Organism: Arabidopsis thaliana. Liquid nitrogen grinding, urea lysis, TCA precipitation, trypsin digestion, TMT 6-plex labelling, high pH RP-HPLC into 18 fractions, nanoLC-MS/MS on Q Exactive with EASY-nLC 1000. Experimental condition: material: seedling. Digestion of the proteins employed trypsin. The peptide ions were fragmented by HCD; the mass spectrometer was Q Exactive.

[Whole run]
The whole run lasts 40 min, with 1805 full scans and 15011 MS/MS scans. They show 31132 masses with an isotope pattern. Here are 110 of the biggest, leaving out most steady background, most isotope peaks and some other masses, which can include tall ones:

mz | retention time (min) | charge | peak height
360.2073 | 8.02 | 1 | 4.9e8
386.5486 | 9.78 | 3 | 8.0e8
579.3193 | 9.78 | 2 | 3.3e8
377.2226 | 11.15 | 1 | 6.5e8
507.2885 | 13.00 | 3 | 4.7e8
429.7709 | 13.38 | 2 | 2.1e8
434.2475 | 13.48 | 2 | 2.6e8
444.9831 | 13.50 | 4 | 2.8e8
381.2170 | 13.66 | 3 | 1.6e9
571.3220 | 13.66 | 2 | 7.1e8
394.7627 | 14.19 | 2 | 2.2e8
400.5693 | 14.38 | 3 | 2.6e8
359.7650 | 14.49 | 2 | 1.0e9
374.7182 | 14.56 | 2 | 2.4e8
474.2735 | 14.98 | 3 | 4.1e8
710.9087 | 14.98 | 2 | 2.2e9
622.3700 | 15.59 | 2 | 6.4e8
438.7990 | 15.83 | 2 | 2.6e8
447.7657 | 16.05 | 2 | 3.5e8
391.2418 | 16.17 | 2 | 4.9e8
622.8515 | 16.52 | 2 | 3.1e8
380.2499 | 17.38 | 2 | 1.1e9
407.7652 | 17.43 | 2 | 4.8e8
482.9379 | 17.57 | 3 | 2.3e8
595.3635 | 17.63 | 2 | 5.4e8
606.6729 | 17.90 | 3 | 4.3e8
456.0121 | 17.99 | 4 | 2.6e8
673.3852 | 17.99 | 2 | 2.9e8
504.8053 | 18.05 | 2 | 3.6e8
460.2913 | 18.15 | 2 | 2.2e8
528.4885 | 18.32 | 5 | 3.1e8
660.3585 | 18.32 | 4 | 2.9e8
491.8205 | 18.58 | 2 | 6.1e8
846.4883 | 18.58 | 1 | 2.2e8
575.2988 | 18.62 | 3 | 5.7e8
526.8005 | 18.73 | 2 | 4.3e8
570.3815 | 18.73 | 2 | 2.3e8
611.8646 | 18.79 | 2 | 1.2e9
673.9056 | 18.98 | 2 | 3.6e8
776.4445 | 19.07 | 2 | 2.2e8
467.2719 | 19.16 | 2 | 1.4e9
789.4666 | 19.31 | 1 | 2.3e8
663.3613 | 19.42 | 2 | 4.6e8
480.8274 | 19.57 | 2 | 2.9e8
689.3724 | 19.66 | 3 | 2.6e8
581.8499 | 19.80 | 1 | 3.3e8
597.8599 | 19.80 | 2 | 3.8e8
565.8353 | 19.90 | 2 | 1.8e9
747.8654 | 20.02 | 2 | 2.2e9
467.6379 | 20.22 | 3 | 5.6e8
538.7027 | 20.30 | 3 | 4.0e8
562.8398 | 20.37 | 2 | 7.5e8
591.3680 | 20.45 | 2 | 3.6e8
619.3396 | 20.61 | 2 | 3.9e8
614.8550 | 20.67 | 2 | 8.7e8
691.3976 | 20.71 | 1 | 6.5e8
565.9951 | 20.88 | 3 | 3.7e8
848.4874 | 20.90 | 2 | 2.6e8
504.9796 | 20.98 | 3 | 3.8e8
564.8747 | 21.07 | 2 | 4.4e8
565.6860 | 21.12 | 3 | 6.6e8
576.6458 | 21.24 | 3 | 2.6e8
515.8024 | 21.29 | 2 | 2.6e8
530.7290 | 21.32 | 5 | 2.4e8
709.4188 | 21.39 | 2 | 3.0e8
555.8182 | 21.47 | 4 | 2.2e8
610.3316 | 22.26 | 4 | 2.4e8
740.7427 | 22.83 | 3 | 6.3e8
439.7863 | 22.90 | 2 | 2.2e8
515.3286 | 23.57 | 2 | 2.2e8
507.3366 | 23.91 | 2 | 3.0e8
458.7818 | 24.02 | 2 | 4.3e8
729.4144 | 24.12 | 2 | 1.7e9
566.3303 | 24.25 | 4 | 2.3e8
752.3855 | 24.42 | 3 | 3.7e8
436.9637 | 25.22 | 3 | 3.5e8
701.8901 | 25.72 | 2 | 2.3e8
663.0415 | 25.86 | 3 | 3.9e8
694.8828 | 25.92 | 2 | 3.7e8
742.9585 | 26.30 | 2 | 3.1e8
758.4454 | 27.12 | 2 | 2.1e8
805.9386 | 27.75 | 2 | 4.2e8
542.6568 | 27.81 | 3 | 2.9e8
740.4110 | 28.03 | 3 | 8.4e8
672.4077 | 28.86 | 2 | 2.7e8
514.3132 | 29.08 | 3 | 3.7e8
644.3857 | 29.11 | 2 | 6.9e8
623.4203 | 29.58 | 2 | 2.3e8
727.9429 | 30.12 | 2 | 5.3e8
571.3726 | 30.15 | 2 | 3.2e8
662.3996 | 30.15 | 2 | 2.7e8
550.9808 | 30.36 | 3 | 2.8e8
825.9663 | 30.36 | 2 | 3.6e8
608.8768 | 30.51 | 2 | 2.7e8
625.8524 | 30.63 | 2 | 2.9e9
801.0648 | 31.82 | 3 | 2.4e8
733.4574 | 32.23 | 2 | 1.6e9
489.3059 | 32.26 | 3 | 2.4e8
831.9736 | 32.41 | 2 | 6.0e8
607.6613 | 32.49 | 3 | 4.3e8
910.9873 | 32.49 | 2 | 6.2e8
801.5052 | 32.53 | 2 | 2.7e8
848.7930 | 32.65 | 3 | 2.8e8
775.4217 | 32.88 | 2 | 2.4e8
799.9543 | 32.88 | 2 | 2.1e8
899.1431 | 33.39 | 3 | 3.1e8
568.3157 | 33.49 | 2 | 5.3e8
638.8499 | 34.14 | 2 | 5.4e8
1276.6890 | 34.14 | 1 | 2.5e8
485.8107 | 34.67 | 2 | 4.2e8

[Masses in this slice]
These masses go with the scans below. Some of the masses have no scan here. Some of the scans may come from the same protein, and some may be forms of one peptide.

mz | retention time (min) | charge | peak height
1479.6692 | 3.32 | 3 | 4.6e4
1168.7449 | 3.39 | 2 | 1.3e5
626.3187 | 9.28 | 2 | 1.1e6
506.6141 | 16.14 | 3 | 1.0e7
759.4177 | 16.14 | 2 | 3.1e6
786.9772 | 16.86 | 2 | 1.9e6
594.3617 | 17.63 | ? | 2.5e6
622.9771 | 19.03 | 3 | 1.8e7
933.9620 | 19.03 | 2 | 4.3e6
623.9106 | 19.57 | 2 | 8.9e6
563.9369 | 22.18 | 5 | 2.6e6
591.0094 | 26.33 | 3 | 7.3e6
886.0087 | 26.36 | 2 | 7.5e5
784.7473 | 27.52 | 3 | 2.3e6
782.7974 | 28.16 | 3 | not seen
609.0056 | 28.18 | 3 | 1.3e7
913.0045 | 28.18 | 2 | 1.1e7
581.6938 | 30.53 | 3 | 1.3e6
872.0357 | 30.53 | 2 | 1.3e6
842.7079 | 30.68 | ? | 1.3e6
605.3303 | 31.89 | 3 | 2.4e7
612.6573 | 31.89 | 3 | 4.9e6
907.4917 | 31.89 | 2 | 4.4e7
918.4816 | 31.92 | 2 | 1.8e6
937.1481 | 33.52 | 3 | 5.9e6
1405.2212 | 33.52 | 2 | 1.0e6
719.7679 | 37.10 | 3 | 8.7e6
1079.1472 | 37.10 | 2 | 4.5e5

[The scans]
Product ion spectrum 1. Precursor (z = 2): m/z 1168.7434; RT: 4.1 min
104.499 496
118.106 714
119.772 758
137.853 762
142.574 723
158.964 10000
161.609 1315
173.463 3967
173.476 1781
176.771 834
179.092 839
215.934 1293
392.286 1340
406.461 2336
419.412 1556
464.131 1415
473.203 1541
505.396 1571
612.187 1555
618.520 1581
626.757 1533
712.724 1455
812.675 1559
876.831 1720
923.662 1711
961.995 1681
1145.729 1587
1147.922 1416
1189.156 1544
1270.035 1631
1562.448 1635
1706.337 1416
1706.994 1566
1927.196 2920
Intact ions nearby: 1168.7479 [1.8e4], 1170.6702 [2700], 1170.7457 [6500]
First choice: not identified

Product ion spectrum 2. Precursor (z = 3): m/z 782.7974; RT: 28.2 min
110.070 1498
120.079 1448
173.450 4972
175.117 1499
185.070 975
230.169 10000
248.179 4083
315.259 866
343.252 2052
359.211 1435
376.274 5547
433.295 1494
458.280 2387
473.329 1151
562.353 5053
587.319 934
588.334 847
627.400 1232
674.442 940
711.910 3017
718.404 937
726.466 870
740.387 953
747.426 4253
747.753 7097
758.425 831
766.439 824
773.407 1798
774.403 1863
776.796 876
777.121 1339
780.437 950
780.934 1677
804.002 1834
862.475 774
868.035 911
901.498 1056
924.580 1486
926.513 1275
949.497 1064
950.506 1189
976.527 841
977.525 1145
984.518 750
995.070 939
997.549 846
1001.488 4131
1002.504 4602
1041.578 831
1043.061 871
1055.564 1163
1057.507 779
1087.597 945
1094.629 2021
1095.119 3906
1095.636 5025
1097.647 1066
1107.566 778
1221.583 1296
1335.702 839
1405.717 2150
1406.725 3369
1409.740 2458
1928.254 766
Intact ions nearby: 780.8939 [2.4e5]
First choice: [TMT6plex]-EFSFPIK[TMT6plex]DHLQLGK[TMT6plex] (near certain)
Source protein: Serine--tRNA ligase, chloroplastic/mitochondrial (OVA7, Q8RWT8)
Fragment matches:
110.070: immonium H
120.079: immonium F
230.169: tag ion
359.211: b1
376.274: y1
433.295: y2
674.442: y4
711.910: b8(2+)
740.387: b4
776.796: parent-H2O(3+)
777.121: parent-NH3(3+)
780.437: b9(2+)
780.934: b9(2+) M+1
804.002: y10(2+)
924.580: y6
950.506: b6

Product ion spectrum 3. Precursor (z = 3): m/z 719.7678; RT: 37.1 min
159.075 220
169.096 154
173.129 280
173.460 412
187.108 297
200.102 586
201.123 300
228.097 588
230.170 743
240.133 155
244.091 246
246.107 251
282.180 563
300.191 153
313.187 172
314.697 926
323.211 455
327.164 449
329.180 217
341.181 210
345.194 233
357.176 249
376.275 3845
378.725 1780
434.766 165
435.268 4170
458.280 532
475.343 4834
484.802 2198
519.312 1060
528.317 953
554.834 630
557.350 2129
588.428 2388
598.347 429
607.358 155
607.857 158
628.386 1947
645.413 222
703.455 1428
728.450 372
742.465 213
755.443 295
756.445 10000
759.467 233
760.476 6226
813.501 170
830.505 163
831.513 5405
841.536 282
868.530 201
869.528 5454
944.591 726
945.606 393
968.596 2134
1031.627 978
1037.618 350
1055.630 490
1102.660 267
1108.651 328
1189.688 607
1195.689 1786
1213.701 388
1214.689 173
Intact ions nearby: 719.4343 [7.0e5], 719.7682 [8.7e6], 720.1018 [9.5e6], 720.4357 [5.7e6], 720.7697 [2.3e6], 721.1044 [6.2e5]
First choice: [TMT6plex]-DIVAQIVSASIAGDIVK[TMT6plex] (near certain)
Source protein: Large ribosomal subunit protein uL18z (RPL5A, Q8LBI1) (or a close relative)
Fragment matches:
159.075: int SA
169.096: int VS-H2O
173.129: int SI-CO
187.108: int VS
200.102: int AQ
201.123: int SI
228.097: int SAS-H2O
230.170: tag ion
244.091: int AGD
246.107: int SAS
282.180: int IVS-H2O
300.191: int IVS
313.187: int AQI
329.180: int SIAG
345.194: b1
357.176: int IAGD
376.275: y1
458.280: b2
475.343: y2
557.350: b3
588.428: y3
628.386: b4
703.455: y4
728.450: a5
742.465: y5-H2O
756.445: b5
760.476: y5
813.501: y6-H2O
831.513: y6
841.536: a6
869.528: b6
944.591: y7
968.596: b7
1031.627: y8
1037.618: b8-H2O
1055.630: b8
1102.660: y9
1108.651: b9-H2O
1189.688: y10
1195.689: b10-H2O
1213.701: b10

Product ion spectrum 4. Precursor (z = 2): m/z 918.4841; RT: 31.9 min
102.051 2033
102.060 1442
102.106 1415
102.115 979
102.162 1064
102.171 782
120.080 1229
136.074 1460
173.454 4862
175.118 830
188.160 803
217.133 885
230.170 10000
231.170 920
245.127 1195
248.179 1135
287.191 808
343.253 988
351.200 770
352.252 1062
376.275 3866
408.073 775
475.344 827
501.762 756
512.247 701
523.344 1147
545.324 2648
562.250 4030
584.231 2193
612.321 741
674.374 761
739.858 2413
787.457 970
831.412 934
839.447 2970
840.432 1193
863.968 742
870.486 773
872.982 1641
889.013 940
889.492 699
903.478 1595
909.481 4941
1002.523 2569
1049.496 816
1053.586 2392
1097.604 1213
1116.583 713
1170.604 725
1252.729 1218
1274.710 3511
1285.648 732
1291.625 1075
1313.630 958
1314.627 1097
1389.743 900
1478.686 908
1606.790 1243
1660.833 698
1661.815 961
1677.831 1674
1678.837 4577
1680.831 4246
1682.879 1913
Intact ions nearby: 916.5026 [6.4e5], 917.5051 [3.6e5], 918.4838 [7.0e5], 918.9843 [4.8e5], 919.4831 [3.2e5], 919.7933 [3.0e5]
First choice: [TMT6plex]-GC[Carbamidomethyl]DSSLSILEFK[TMT6plex] and a sodium ion in place of a proton (+21.982 Da), position not fixed by the fragments (very likely)
Source protein: Uncharacterized protein (AXX17_At3g56830, A0A178VJL9)
Fragment matches:
120.080: immonium F
230.170: tag ion
231.170: tag ion M+1
287.191: b1
376.275: y1
523.344: y2
562.250: b3
674.374: y3
787.457: y4
909.481: parent-H2O(2+)
1049.496: b8
1274.710: y9
1313.630: b10
1314.627: b10 M+1
1389.743: y10

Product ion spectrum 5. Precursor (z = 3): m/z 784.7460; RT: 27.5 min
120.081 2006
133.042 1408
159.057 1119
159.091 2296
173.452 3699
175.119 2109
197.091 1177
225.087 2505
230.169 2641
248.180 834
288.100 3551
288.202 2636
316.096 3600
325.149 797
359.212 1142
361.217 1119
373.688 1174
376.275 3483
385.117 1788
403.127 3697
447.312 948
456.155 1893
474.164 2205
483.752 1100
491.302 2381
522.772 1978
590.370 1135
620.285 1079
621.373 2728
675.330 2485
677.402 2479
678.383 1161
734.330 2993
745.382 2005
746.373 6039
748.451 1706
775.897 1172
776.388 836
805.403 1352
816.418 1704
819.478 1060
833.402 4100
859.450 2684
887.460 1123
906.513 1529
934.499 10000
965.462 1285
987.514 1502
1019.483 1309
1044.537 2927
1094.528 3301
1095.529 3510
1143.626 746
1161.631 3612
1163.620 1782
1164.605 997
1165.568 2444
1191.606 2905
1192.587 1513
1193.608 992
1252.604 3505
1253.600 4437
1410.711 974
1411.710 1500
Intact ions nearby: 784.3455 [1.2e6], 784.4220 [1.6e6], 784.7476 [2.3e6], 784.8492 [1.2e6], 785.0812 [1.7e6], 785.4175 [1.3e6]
First choice: [TMT6plex]-EGMQALQGFPSASAASVDK[TMT6plex] (near certain)
Source protein: Importin subunit alpha-1 (IMPA1, Q96321)
Fragment matches:
120.081: immonium F
230.169: tag ion
359.212: b1
376.275: y1
491.302: y2
590.370: y3
675.330: b4
677.402: y4
746.373: b5
748.451: y5
819.478: y6
859.450: b6
906.513: y7
987.514: b7
1044.537: b8
1143.626: y10-H2O
1161.631: y10
1191.606: b9
Another precursor seems to contribute: [TMT6plex]-MGSDNVWC[Carbamidomethyl]EGTAAGVDADLR (3+, m/z 785.03): y1 175.119, y2 288.202, b5 734.330, y7 745.382, y8 816.418, b6 833.402, y9 887.460, b7 1019.483

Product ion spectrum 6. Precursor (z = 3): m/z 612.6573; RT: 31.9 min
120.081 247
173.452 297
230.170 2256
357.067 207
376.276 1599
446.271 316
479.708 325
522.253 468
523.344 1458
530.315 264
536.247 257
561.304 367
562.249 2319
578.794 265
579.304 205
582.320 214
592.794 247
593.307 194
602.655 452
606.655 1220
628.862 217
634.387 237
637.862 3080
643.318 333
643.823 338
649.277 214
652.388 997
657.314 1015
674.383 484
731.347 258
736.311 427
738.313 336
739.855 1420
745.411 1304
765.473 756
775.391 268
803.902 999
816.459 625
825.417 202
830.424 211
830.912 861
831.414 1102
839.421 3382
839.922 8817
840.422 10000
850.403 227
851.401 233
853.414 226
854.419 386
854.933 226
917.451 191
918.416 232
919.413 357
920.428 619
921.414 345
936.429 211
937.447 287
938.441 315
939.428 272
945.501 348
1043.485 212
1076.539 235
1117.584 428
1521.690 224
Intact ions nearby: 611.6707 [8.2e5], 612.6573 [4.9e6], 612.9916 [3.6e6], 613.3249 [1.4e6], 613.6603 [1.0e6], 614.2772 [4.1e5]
First choice: no peptide assigned

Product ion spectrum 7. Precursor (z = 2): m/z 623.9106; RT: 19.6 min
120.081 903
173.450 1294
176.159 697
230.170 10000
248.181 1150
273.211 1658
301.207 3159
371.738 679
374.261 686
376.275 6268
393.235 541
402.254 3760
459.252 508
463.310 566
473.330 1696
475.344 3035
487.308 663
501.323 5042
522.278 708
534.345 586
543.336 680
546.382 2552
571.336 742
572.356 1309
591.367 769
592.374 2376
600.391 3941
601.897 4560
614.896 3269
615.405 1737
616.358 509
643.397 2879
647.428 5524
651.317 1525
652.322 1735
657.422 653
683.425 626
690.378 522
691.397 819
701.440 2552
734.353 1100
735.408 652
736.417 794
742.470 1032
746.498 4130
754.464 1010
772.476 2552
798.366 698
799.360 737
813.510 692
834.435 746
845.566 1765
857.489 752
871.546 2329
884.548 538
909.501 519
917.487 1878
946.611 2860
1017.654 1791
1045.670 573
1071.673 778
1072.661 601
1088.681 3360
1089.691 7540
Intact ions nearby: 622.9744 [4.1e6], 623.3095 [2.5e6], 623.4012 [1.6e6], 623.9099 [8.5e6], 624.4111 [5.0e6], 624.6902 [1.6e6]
First choice: [TMT6plex]-ATVVTAVK[TMT6plex] (near certain)
Source protein: Cullin-associated NEDD8-dissociated protein 1 (CAND1, Q8L5Y6)
Fragment matches:
230.170: tag ion
273.211: a1
301.207: b1
374.261: a2
376.275: y1
402.254: b2
473.330: a3
475.344: y2
501.323: b3
546.382: y3
600.391: b4
647.428: y4
683.425: b5-H2O
701.440: b5
746.498: y5
754.464: b6-H2O
772.476: b6
845.566: y6
871.546: b7
946.611: y7

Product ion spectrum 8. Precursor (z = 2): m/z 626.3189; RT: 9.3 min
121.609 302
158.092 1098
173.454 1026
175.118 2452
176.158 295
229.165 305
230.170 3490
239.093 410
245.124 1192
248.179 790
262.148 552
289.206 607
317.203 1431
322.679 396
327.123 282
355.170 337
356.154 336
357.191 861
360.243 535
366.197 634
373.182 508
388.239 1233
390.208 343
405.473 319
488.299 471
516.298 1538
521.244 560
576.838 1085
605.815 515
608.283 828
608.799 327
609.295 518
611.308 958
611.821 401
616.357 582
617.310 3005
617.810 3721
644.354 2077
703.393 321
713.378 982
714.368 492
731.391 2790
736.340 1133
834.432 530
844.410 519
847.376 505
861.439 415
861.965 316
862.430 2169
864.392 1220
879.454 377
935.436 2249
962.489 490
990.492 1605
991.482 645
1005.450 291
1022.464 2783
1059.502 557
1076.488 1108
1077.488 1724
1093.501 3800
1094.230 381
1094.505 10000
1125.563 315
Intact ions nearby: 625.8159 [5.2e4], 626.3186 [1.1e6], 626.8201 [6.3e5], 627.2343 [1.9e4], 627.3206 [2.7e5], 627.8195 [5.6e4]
First choice: [TMT6plex]-SAQQSMQSR (near certain)
Source protein: GBF-interacting protein 1 N-terminal domain-containing protein (At1g29370, A0A178WAI2)
Fragment matches:
158.092: y1-NH3
175.118: y1
230.170: tag ion
245.124: y2-NH3
262.148: y2
289.206: a1
317.203: b1
360.243: a2
373.182: y3-NH3
388.239: b2
390.208: y3
488.299: a3
516.298: b3
521.244: y4
608.283: y5
616.357: a4
617.310: parent-H2O(2+)
617.810: parent-NH3(2+)
644.354: b4
703.393: a5
713.378: b5-H2O
714.368: b5-NH3
731.391: b5
736.340: y6
834.432: a6
844.410: b6-H2O
847.376: y7-NH3
862.430: b6
864.392: y7
935.436: y8
962.489: a7
990.492: b7
1059.502: b8-H2O

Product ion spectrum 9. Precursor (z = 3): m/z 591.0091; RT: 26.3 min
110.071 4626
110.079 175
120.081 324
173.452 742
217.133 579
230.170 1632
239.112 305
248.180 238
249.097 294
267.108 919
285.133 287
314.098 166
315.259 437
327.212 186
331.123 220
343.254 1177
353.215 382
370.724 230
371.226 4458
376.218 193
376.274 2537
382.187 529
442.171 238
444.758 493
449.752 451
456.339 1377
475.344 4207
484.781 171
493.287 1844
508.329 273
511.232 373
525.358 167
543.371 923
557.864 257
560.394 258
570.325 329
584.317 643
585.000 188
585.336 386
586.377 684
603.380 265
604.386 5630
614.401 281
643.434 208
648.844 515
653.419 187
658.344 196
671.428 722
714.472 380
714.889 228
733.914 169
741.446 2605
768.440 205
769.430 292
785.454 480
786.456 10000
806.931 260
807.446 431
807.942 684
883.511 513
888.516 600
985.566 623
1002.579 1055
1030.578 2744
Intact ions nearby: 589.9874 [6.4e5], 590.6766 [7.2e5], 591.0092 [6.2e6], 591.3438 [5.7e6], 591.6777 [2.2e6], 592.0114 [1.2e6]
First choice: [TMT6plex]-LLSQDPFHEVK[TMT6plex] (near certain)
Source protein: GBF-interacting protein 1 N-terminal domain-containing protein (At1g29370, A0A178WAI2)
Fragment matches:
110.071: immonium H
120.081: immonium F
230.170: tag ion
239.112: int HE-CO
249.097: int HE-H2O
267.108: int HE
285.133: int FH
315.259: a1
331.123: int SQD
343.254: b1
371.226: y4(2+)
376.274: y1
382.187: int PFH
444.758: y5(2+)
456.339: b2
475.344: y2
493.287: y6(2+)
511.232: int PFHE
525.358: b3-H2O
543.371: b3
584.317: b8(2+)
585.000: parent-H2O(3+)
585.336: parent-NH3(3+)
586.377: y3-H2O
604.386: y3
643.434: a4
648.844: b9(2+)
653.419: b4-H2O
658.344: y9(2+)
671.428: b4
714.889: y10(2+)
741.446: y4
768.440: b5-H2O
769.430: b5-NH3
786.456: b5
883.511: b6
888.516: y5
985.566: y6
1002.579: a7
1030.578: b7

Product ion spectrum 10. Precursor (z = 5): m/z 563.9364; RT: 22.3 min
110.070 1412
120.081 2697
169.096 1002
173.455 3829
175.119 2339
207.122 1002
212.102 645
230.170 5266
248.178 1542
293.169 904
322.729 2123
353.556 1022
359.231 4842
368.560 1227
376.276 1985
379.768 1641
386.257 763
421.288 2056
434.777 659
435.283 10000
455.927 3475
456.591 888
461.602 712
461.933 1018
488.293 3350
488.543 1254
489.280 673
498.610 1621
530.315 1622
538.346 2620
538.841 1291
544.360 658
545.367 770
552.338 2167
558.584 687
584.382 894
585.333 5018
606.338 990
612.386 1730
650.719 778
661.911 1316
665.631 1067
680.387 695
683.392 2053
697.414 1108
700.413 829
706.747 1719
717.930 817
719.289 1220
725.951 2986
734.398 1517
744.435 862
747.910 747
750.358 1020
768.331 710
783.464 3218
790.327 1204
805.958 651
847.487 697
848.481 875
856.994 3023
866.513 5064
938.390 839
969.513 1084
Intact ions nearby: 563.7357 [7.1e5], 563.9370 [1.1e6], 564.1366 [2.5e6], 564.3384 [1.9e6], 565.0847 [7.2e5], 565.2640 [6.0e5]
First choice: [TMT6plex]-GK[TMT6plex]PQPHFDQVK[TMT6plex]PALPALER (near certain)
Source protein: Importin subunit alpha-1 (IMPA1, Q96321)
Fragment matches:
110.070: immonium H
120.081: immonium F
169.096: int PA
175.119: y1
230.170: tag ion
293.169: y5(2+)
322.729: b2(2+)
368.560: b6(3+)
435.283: b4(2+)
455.927: b8(3+)
498.610: b9(3+)
552.338: b6(2+)
585.333: y5
612.386: y9(2+)
650.719: b11(3+)
661.911: y10(2+)
683.392: b8(2+)
700.413: int DQVK[TMT6plex]
706.747: b13(3+)
725.951: y11(2+)
744.435: b14(3+)
783.464: y12(2+)
848.481: y13-NH3(2+)
856.994: y13(2+)
866.513: y8

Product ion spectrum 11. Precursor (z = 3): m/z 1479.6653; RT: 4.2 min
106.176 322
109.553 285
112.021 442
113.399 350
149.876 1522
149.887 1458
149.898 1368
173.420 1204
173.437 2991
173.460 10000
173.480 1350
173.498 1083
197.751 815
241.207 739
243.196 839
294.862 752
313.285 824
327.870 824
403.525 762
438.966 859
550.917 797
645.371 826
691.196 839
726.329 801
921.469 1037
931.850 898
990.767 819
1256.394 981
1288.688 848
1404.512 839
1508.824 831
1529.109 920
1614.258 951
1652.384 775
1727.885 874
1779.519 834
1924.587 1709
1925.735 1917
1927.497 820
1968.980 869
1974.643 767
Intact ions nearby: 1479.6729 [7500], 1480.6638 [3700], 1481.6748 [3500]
First choice: no reliable match

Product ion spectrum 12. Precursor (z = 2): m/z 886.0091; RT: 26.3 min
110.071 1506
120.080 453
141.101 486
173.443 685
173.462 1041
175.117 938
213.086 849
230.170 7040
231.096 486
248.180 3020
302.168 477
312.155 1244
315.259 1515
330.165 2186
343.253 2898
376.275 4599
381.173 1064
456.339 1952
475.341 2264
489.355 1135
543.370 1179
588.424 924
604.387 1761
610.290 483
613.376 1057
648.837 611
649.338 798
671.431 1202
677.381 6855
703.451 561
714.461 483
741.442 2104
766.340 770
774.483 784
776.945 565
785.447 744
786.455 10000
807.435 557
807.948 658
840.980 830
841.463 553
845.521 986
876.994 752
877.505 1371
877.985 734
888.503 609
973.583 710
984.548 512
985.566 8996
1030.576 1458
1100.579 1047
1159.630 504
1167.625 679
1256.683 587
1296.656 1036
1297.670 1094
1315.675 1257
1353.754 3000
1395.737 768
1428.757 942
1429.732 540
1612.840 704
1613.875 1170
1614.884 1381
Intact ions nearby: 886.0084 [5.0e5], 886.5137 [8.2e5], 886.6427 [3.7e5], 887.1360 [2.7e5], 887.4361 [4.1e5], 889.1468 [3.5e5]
The same neutral mass as scan 9, in a different charge state and at about the same time. Shared peaks include that scan's b7, b9(2+), y1, y2, y3, y4, y5 and y6.
First choice: [TMT6plex]-LLSQDPFHEVK[TMT6plex] (near certain)
Source protein: GBF-interacting protein 1 N-terminal domain-containing protein (At1g29370, A0A178WAI2)
Fragment matches:
110.071: immonium H
120.080: immonium F
213.086: int DP
230.170: tag ion
315.259: a1
343.253: b1
376.275: y1
456.339: b2
475.341: y2
543.370: b3
604.387: y3
648.837: b9(2+)
649.338: y9-H2O(2+)
671.431: b4
741.442: y4
786.455: b5
876.994: parent-H2O(2+)
877.505: parent-NH3(2+)
888.503: y5
985.566: y6
1030.576: b7
1100.579: y7
1167.625: b8
1296.656: b9
1297.670: y9-H2O
1315.675: y9
1395.737: b10
1428.757: y10

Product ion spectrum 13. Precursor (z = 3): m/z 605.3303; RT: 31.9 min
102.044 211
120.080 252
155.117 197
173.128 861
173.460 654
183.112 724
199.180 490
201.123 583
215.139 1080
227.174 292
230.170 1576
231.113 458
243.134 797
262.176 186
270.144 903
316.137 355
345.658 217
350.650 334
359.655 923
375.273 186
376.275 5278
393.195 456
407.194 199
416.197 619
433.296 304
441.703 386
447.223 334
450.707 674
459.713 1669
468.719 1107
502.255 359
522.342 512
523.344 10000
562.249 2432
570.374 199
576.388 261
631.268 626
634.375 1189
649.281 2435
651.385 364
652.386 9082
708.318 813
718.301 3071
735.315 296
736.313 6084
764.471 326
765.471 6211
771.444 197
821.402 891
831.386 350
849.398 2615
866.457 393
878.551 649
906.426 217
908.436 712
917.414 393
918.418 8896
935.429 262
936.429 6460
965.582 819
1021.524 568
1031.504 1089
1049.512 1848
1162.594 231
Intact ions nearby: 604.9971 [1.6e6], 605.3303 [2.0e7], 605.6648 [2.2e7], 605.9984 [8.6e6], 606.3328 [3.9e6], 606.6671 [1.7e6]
Against scan 4, this peptide measures about 21.98 Da lighter. Shared peaks include that scan's b3, b8, y1 and y2. Moved by the same mass: that scan's y3 to 652.386, y4 to 765.471.
First choice: [TMT6plex]-GC[Carbamidomethyl]DSSLSILEFK[TMT6plex] (near certain)
Source protein: Uncharacterized protein (AXX17_At3g56830, A0A178VJL9)
Fragment matches:
120.080: immonium F
173.128: int SL-CO
183.112: int SL-H2O
199.180: int IL-CO
201.123: int SL
215.139: int LE-CO
227.174: int IL
230.170: tag ion
243.134: int LE
262.176: y2(2+)
376.275: y1
447.223: b2
523.344: y2
562.249: b3
631.268: b4-H2O
634.375: y3-H2O
649.281: b4
652.386: y3
708.318: a5
718.301: b5-H2O
736.313: b5
765.471: y4
821.402: a6
831.386: b6-H2O
849.398: b6
878.551: y5
908.436: a7
918.418: b7-H2O
936.429: b7
965.582: y6
1021.524: a8
1031.504: b8-H2O
1049.512: b8
1162.594: b9

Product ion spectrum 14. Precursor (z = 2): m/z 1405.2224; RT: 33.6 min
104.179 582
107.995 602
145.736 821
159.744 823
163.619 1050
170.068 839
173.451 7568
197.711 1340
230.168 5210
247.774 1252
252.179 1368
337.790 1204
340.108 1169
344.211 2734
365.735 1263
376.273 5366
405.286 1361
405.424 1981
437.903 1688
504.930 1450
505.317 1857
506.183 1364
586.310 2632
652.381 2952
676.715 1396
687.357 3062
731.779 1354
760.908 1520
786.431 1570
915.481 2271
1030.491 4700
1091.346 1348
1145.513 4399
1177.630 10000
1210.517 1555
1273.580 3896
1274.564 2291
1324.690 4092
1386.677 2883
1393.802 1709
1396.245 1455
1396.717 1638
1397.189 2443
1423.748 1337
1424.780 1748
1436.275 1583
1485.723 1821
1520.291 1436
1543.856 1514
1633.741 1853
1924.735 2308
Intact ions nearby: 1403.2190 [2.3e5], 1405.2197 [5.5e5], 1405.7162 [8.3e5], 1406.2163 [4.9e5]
First choice: [TMT6plex]-NQNTVEDDQIVFPDEALFEK[TMT6plex] (near certain)
Source protein: 26S proteasome regulatory subunit RPN13 (RPN13, O48726)
Fragment matches:
230.168: tag ion
344.211: b1
376.273: y1
505.317: y2
586.310: b3
652.381: y3
687.357: b4
786.431: b5
915.481: b6
1030.491: b7
1145.513: b8
1177.630: y8
1273.580: b9
1324.690: y9
1386.677: b10
1396.717: parent-NH3(2+)
1423.748: y10
1485.723: b11

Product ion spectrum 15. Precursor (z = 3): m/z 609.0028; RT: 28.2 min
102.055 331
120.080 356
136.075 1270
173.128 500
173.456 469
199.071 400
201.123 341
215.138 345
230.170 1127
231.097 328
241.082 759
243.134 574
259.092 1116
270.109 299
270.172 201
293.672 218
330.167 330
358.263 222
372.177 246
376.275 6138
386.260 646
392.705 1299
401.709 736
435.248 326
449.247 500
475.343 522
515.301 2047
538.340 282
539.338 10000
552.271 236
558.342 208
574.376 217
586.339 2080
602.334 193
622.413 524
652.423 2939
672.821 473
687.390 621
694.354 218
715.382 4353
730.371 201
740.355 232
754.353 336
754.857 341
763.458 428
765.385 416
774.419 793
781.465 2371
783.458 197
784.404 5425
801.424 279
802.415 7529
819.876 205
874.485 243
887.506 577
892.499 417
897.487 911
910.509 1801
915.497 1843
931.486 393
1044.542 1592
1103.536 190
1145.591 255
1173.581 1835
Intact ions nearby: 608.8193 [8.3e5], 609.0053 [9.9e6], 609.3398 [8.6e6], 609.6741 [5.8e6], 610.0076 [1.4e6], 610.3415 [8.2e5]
First choice: [TMT6plex]-GVEAESIEELYK[TMT6plex] (near certain)
Source protein: Large ribosomal subunit protein uL18z (RPL5A, Q8LBI1)
Fragment matches:
102.055: immonium E
136.075: immonium Y
173.128: int SI-CO
201.123: int SI
215.138: int IE-CO
230.170: tag ion
231.097: int EE-CO
241.082: int EE-H2O
243.134: int IE
259.092: int EE
270.172: y2(2+)
330.167: int ESI
358.263: a2
372.177: int IEE
376.275: y1
386.260: b2
515.301: b3
539.338: y2
558.342: a4
586.339: b4
652.423: y3
687.390: a5
715.382: b5
763.458: y4-H2O
774.419: a6
781.465: y4
784.404: b6-H2O
802.415: b6
887.506: a7
892.499: y5-H2O
897.487: b7-H2O
910.509: y5
915.497: b7
1044.542: b8
1145.591: a9
1173.581: b9

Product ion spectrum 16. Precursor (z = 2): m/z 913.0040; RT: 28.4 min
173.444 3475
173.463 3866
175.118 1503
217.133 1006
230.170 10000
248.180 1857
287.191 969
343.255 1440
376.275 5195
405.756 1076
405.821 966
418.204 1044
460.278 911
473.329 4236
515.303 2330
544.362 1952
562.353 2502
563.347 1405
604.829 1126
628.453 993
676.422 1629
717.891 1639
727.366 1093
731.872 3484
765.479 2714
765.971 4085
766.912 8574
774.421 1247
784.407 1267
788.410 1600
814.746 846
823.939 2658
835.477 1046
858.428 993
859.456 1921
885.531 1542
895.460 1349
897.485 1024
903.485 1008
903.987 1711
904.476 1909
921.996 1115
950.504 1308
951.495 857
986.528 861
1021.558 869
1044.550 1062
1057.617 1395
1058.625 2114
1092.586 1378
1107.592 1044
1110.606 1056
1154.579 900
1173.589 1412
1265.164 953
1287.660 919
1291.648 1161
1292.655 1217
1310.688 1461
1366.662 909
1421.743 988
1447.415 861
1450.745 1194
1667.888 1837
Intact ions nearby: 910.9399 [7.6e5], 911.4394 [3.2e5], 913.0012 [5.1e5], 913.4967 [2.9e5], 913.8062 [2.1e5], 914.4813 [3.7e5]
The same neutral mass as scan 15, in a different charge state and at about the same time. Shared peaks include scan 15's b3, b8, b9 and y1.
First choice: [TMT6plex]-GVEAESIEELYK[TMT6plex] (near certain)
Source protein: Large ribosomal subunit protein uL18z (RPL5A, Q8LBI1)
Fragment matches:
230.170: tag ion
287.191: b1
376.275: y1
515.303: b3
784.407: b6-H2O
897.485: b7-H2O
903.987: parent-H2O(2+)
904.476: parent-NH3(2+)
1044.550: b8
1110.606: y7
1173.589: b9
1310.688: y9
1421.743: y10-H2O

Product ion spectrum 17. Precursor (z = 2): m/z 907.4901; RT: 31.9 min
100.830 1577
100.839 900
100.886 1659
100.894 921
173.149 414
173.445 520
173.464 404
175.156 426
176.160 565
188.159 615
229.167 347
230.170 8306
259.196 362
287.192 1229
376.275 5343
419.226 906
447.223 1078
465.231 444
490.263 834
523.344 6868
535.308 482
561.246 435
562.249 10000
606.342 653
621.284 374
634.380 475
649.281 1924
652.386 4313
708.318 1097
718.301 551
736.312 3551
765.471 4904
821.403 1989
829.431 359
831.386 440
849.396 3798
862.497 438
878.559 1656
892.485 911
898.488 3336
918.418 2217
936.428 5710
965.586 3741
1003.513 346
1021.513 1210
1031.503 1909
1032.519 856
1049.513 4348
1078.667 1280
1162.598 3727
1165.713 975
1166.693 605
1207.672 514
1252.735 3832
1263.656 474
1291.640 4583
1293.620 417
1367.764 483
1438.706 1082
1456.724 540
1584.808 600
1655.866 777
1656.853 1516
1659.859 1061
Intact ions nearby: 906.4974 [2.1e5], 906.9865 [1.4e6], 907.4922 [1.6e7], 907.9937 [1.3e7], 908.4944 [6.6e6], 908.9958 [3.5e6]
The same neutral mass as scan 13, at another charge and at about the same time. Shared peaks include that scan's b8, b9, y1, y2, y3, y4, y5 and y6.
First choice: [TMT6plex]-GC[Carbamidomethyl]DSSLSILEFK[TMT6plex] (near certain)
Source protein: Uncharacterized protein (AXX17_At3g56830, A0A178VJL9)
Fragment matches:
230.170: tag ion
259.196: a1
287.192: b1
376.275: y1
419.226: a2
447.223: b2
523.344: y2
562.249: b3
621.284: a4
634.380: y3-H2O
649.281: b4
652.386: y3
708.318: a5
718.301: b5-H2O
736.312: b5
765.471: y4
821.403: a6
831.386: b6-H2O
849.396: b6
878.559: y5
898.488: parent-H2O(2+)
918.418: b7-H2O
936.428: b7
965.586: y6
1021.513: a8
1031.503: b8-H2O
1049.513: b8
1078.667: y7
1162.598: b9
1165.713: y8
1252.735: y9
1291.640: b10
1367.764: y10
1438.706: b11

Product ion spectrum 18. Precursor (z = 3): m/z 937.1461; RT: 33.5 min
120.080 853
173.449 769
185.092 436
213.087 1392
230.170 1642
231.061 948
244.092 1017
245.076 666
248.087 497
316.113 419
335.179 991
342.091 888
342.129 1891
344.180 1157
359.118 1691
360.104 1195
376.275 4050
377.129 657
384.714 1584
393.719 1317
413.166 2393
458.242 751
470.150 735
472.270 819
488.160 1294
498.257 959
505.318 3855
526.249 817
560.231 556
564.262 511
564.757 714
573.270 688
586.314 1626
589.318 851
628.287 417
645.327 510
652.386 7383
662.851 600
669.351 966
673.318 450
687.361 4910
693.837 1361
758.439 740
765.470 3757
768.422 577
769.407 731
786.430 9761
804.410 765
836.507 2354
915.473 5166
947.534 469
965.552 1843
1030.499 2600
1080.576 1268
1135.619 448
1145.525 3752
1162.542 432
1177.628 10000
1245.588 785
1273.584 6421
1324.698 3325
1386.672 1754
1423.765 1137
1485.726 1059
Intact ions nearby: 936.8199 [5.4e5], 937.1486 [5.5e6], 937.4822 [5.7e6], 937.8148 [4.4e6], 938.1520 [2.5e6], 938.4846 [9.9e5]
The same neutral mass as scan 14, at another charge and at about the same time. Recurring here: scan 14's b10, b11, y1, y2, y3, y8, y9 and y10.
First choice: [TMT6plex]-NQNTVEDDQIVFPDEALFEK[TMT6plex] (near certain)
Source protein: 26S proteasome regulatory subunit RPN13 (RPN13, O48726)
Fragment matches:
120.080: immonium F
185.092: int PD-CO
213.087: int PD
230.170: tag ion
231.061: int DD
244.092: int DQ
245.076: int ED
316.113: int DEA
342.091: int EDD-H2O
342.129: int PDE
359.118: int DDQ
360.104: int EDD
376.275: y1
413.166: int PDEA
472.270: b2
488.160: int EDDQ
505.318: y2
526.249: int PDEAL
586.314: b3
589.318: y8(2+)
652.386: y3
662.851: y9(2+)
669.351: b4-H2O
673.318: int PDEALF
687.361: b4
758.439: a5
765.470: y4
768.422: b5-H2O
769.407: b5-NH3
786.430: b5
836.507: y5
915.473: b6
947.534: y6-H2O
965.552: y6
1030.499: b7
1080.576: y7
1145.525: b8
1177.628: y8
1245.588: a9
1273.584: b9
1324.698: y9
1386.672: b10
1423.765: y10
1485.726: b11

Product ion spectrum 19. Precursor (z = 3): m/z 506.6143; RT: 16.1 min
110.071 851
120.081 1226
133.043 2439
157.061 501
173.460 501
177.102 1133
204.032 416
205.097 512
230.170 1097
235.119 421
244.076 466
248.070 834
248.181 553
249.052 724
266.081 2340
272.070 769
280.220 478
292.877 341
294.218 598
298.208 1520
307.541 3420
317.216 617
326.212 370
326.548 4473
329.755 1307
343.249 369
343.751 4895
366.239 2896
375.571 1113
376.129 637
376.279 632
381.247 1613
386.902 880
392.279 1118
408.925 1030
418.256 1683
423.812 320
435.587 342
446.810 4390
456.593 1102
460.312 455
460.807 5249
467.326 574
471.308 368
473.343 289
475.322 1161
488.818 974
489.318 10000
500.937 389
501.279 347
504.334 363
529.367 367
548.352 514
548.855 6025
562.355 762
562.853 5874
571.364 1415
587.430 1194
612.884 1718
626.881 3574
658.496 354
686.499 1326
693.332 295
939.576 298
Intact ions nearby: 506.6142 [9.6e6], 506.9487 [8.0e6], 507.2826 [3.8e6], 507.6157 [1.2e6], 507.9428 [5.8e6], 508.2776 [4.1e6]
First choice: [TMT6plex]-K[TMT6plex]VPHGFQC[Carbamidomethyl]S (near certain)
Source protein: At2g45180 (At2g45180, Q42044)
Fragment matches:
110.071: immonium H
120.081: immonium F
133.043: immonium C(cam)
177.102: int GF-CO
205.097: int GF
230.170: tag ion
235.119: int PH
248.070: y2-H2O
266.081: y2
294.218: b1(2+)
343.751: b2(2+)
376.129: y3-H2O
392.279: b3(2+)
460.807: b4(2+)
489.318: b5(2+)
500.937: parent-NH3(3+)
562.853: b6(2+)
587.430: b1
626.881: b7(2+)
658.496: a2
686.499: b2

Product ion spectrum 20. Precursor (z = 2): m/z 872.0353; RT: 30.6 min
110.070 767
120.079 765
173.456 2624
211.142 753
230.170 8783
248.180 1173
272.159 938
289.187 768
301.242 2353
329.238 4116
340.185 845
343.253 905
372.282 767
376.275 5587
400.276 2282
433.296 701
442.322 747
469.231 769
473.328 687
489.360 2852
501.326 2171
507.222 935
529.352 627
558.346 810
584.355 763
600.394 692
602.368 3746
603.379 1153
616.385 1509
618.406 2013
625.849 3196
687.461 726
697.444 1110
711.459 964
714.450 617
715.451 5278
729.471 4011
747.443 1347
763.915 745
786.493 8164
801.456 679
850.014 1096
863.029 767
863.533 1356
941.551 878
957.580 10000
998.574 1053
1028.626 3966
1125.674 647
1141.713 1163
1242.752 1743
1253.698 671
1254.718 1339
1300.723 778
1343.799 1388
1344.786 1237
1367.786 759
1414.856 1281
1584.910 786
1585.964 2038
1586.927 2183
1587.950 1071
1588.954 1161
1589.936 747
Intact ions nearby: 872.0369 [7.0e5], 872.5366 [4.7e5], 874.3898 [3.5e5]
First choice: [TMT6plex]-VATTLAPLEEIK[TMT6plex] (near certain)
Source protein: Protein POST-ILLUMINATION CHLOROPHYLL FLUORESCENCE INCREASE, chloroplastic (PIFI, Q9LVZ5)
Fragment matches:
230.170: tag ion
301.242: a1
329.238: b1
340.185: int PLE
372.282: a2
376.275: y1
400.276: b2
469.231: int PLEE
473.328: a3
489.360: y2
501.326: b3
584.355: b4-H2O
600.394: y3-H2O
602.368: b4
618.406: y3
687.461: a5
697.444: b5-H2O
715.451: b5
747.443: y4
786.493: b6
863.029: parent-H2O(2+)
863.533: parent-NH3(2+)
957.580: y6
1028.626: y7
1125.674: b9
1141.713: y8
1242.752: y9
1254.718: b10
1343.799: y10
1367.786: b11
1414.856: y11

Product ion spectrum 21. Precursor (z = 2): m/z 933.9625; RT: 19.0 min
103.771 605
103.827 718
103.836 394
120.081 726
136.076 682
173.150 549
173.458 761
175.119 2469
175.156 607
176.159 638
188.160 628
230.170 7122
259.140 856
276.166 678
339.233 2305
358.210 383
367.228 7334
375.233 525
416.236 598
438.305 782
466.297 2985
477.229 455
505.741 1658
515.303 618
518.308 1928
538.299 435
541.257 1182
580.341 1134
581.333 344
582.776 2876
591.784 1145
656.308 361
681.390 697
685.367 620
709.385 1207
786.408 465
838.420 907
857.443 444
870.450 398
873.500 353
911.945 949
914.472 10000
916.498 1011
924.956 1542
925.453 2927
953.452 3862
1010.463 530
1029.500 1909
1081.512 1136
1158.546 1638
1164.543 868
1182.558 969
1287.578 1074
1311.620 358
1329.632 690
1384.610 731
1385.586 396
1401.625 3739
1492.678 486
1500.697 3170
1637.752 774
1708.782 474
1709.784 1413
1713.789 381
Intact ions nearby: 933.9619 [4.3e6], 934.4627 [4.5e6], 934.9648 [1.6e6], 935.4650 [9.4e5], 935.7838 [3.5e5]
First choice: [TMT6plex]-HVNEEDGATFYVTR (near certain)
Source protein: Uncharacterized protein (AXX17_At3g56830, A0A178VJL9)
Fragment matches:
120.081: immonium F
136.076: immonium Y
175.119: y1
230.170: tag ion
259.140: y2-NH3
276.166: y2
339.233: a1
358.210: y3-NH3
367.228: b1
375.233: y3
438.305: a2
466.297: b2
505.741: b7(2+)
538.299: y4
541.257: b8(2+)
580.341: b3
582.776: b9-H2O(2+)
591.784: b9(2+)
656.308: b10-H2O(2+)
681.390: a4
685.367: y5
709.385: b4
786.408: y6
838.420: b5
857.443: y7
914.472: y8
924.956: parent-H2O(2+)
925.453: parent-NH3(2+)
953.452: b6
1010.463: b7
1029.500: y9
1081.512: b8
1158.546: y10
1164.543: b9-H2O
1182.558: b9
1287.578: y11
1311.620: b10-H2O
1329.632: b10
1384.610: y12-NH3
1401.625: y12
1492.678: b11
1500.697: y13

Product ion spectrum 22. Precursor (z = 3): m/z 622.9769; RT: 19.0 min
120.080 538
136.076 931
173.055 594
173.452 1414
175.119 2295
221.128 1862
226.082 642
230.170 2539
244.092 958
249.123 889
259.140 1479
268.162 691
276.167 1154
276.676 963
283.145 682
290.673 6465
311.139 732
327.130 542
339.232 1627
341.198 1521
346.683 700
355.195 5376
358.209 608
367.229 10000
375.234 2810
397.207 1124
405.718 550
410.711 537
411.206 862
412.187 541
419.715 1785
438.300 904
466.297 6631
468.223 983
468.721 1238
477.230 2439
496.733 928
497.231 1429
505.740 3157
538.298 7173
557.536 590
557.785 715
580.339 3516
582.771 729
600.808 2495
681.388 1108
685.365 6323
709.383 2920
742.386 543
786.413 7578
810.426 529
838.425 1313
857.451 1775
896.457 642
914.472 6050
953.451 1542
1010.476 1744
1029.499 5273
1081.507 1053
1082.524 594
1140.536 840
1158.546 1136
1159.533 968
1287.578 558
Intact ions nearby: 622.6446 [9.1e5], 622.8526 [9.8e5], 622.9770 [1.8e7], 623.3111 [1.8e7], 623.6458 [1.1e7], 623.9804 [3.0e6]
The same neutral mass as scan 21, in a different charge state and at about the same time. Shared peaks include scan 21's y4, y5, y6, y7, y8, y9, y10 and y11.
First choice: [TMT6plex]-HVNEEDGATFYVTR (near certain)
Source protein: Uncharacterized protein (AXX17_At3g56830, A0A178VJL9)
Fragment matches:
120.080: immonium F
136.076: immonium Y
173.055: int DG
175.119: y1
221.128: int TF-CO
226.082: int NE-H2O
230.170: tag ion
244.092: int NE
249.123: int TF
259.140: y2-NH3
276.167: y2
283.145: int FY-CO
290.673: b3(2+)
311.139: int FY
339.232: a1
346.683: b4-NH3(2+)
355.195: b4(2+)
358.209: y3-NH3
367.229: b1
375.234: y3
410.711: b5-H2O(2+)
411.206: b5-NH3(2+)
412.187: int TFY
419.715: b5(2+)
438.300: a2
466.297: b2
468.223: b6-H2O(2+)
468.721: b6-NH3(2+)
477.230: b6(2+)
496.733: b7-H2O(2+)
497.231: b7-NH3(2+)
505.740: b7(2+)
538.298: y4
580.339: b3
582.771: b9-H2O(2+)
681.388: a4
685.365: y5
709.383: b4
786.413: y6
810.426: a5
838.425: b5
857.451: y7
896.457: y8-H2O
914.472: y8
953.451: b6
1010.476: b7
1029.499: y9
1081.507: b8
1140.536: y10-H2O
1158.546: y10
1287.578: y11

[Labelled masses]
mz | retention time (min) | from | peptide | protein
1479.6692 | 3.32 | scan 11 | unlabelled | -
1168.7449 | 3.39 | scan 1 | unlabelled | -
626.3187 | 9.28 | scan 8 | [TMT6plex]-SAQQSMQSR | GBF-interacting protein 1 N-terminal domain-containing protein (A0A178WAI2)
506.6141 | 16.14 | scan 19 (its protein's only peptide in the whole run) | [TMT6plex]-K[TMT6plex]VPHGFQC[Carbamidomethyl]S | At2g45180 (Q42044) (rests on one peptide)
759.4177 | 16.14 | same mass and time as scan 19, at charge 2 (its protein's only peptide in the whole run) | [TMT6plex]-K[TMT6plex]VPHGFQC[Carbamidomethyl]S | At2g45180 (Q42044) (rests on one peptide)
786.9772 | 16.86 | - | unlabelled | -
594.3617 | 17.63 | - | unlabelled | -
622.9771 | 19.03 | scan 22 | [TMT6plex]-HVNEEDGATFYVTR | Uncharacterized protein (A0A178VJL9)
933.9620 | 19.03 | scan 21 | [TMT6plex]-HVNEEDGATFYVTR | Uncharacterized protein (A0A178VJL9)
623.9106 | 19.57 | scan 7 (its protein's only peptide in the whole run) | [TMT6plex]-ATVVTAVK[TMT6plex] | CAND1 (rests on one peptide)
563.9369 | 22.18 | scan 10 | [TMT6plex]-GK[TMT6plex]PQPHFDQVK[TMT6plex]PALPALER | IMPA1
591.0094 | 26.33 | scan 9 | [TMT6plex]-LLSQDPFHEVK[TMT6plex] | GBF-interacting protein 1 N-terminal domain-containing protein (A0A178WAI2)
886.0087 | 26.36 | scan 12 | [TMT6plex]-LLSQDPFHEVK[TMT6plex] | GBF-interacting protein 1 N-terminal domain-containing protein (A0A178WAI2)
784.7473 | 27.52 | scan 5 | [TMT6plex]-EGMQALQGFPSASAASVDK[TMT6plex] | IMPA1
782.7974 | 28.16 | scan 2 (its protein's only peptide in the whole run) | [TMT6plex]-EFSFPIK[TMT6plex]DHLQLGK[TMT6plex] | OVA7 (rests on one peptide)
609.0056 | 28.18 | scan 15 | [TMT6plex]-GVEAESIEELYK[TMT6plex] | RPL5A
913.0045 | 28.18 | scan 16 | [TMT6plex]-GVEAESIEELYK[TMT6plex] | RPL5A
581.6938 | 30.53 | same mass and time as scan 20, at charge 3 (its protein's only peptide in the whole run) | [TMT6plex]-VATTLAPLEEIK[TMT6plex] | PIFI (rests on one peptide)
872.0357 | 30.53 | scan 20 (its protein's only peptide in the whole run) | [TMT6plex]-VATTLAPLEEIK[TMT6plex] | PIFI (rests on one peptide)
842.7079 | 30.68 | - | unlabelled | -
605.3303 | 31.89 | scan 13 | [TMT6plex]-GC[Carbamidomethyl]DSSLSILEFK[TMT6plex] | Uncharacterized protein (A0A178VJL9)
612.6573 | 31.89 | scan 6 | unlabelled | -
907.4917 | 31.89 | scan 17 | [TMT6plex]-GC[Carbamidomethyl]DSSLSILEFK[TMT6plex] | Uncharacterized protein (A0A178VJL9)
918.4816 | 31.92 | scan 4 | [TMT6plex]-GC[Carbamidomethyl]DSSLSILEFK[TMT6plex], carrying a sodium ion in place of a proton (+21.982 Da) at an undetermined site | Uncharacterized protein (A0A178VJL9)
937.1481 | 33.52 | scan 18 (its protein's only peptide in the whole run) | [TMT6plex]-NQNTVEDDQIVFPDEALFEK[TMT6plex] | RPN13 (rests on one peptide)
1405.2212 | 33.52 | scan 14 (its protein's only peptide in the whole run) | [TMT6plex]-NQNTVEDDQIVFPDEALFEK[TMT6plex] | RPN13 (rests on one peptide)
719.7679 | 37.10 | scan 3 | [TMT6plex]-DIVAQIVSASIAGDIVK[TMT6plex] | RPL5A (or a close relative)
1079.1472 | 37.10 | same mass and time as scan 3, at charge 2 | [TMT6plex]-DIVAQIVSASIAGDIVK[TMT6plex] | RPL5A (or a close relative)

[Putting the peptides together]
- Scans 3, 15 and 16: 2 peptides of Large ribosomal subunit protein uL18z (RPL5A, Q8LBI1). These scans cover residues 59-75 and 229-240 of its 301 residues. 1 of the peptides could also come from a close relative.
- Scans 4, 13, 17, 21 and 22: 2 peptides of Uncharacterized protein (AXX17_At3g56830, A0A178VJL9). These scans cover residues 176-189 and 327-338 of its 347 residues.
- Scans 5 and 10: 2 peptides of Importin subunit alpha-1 (IMPA1, Q96321). These scans cover residues 51-69 and 231-249 of its 532 residues.
- Scans 8, 9 and 12: 2 peptides of GBF-interacting protein 1 N-terminal domain-containing protein (At1g29370, A0A178WAI2). These scans cover residues 57-67 and 534-542 of its 831 residues.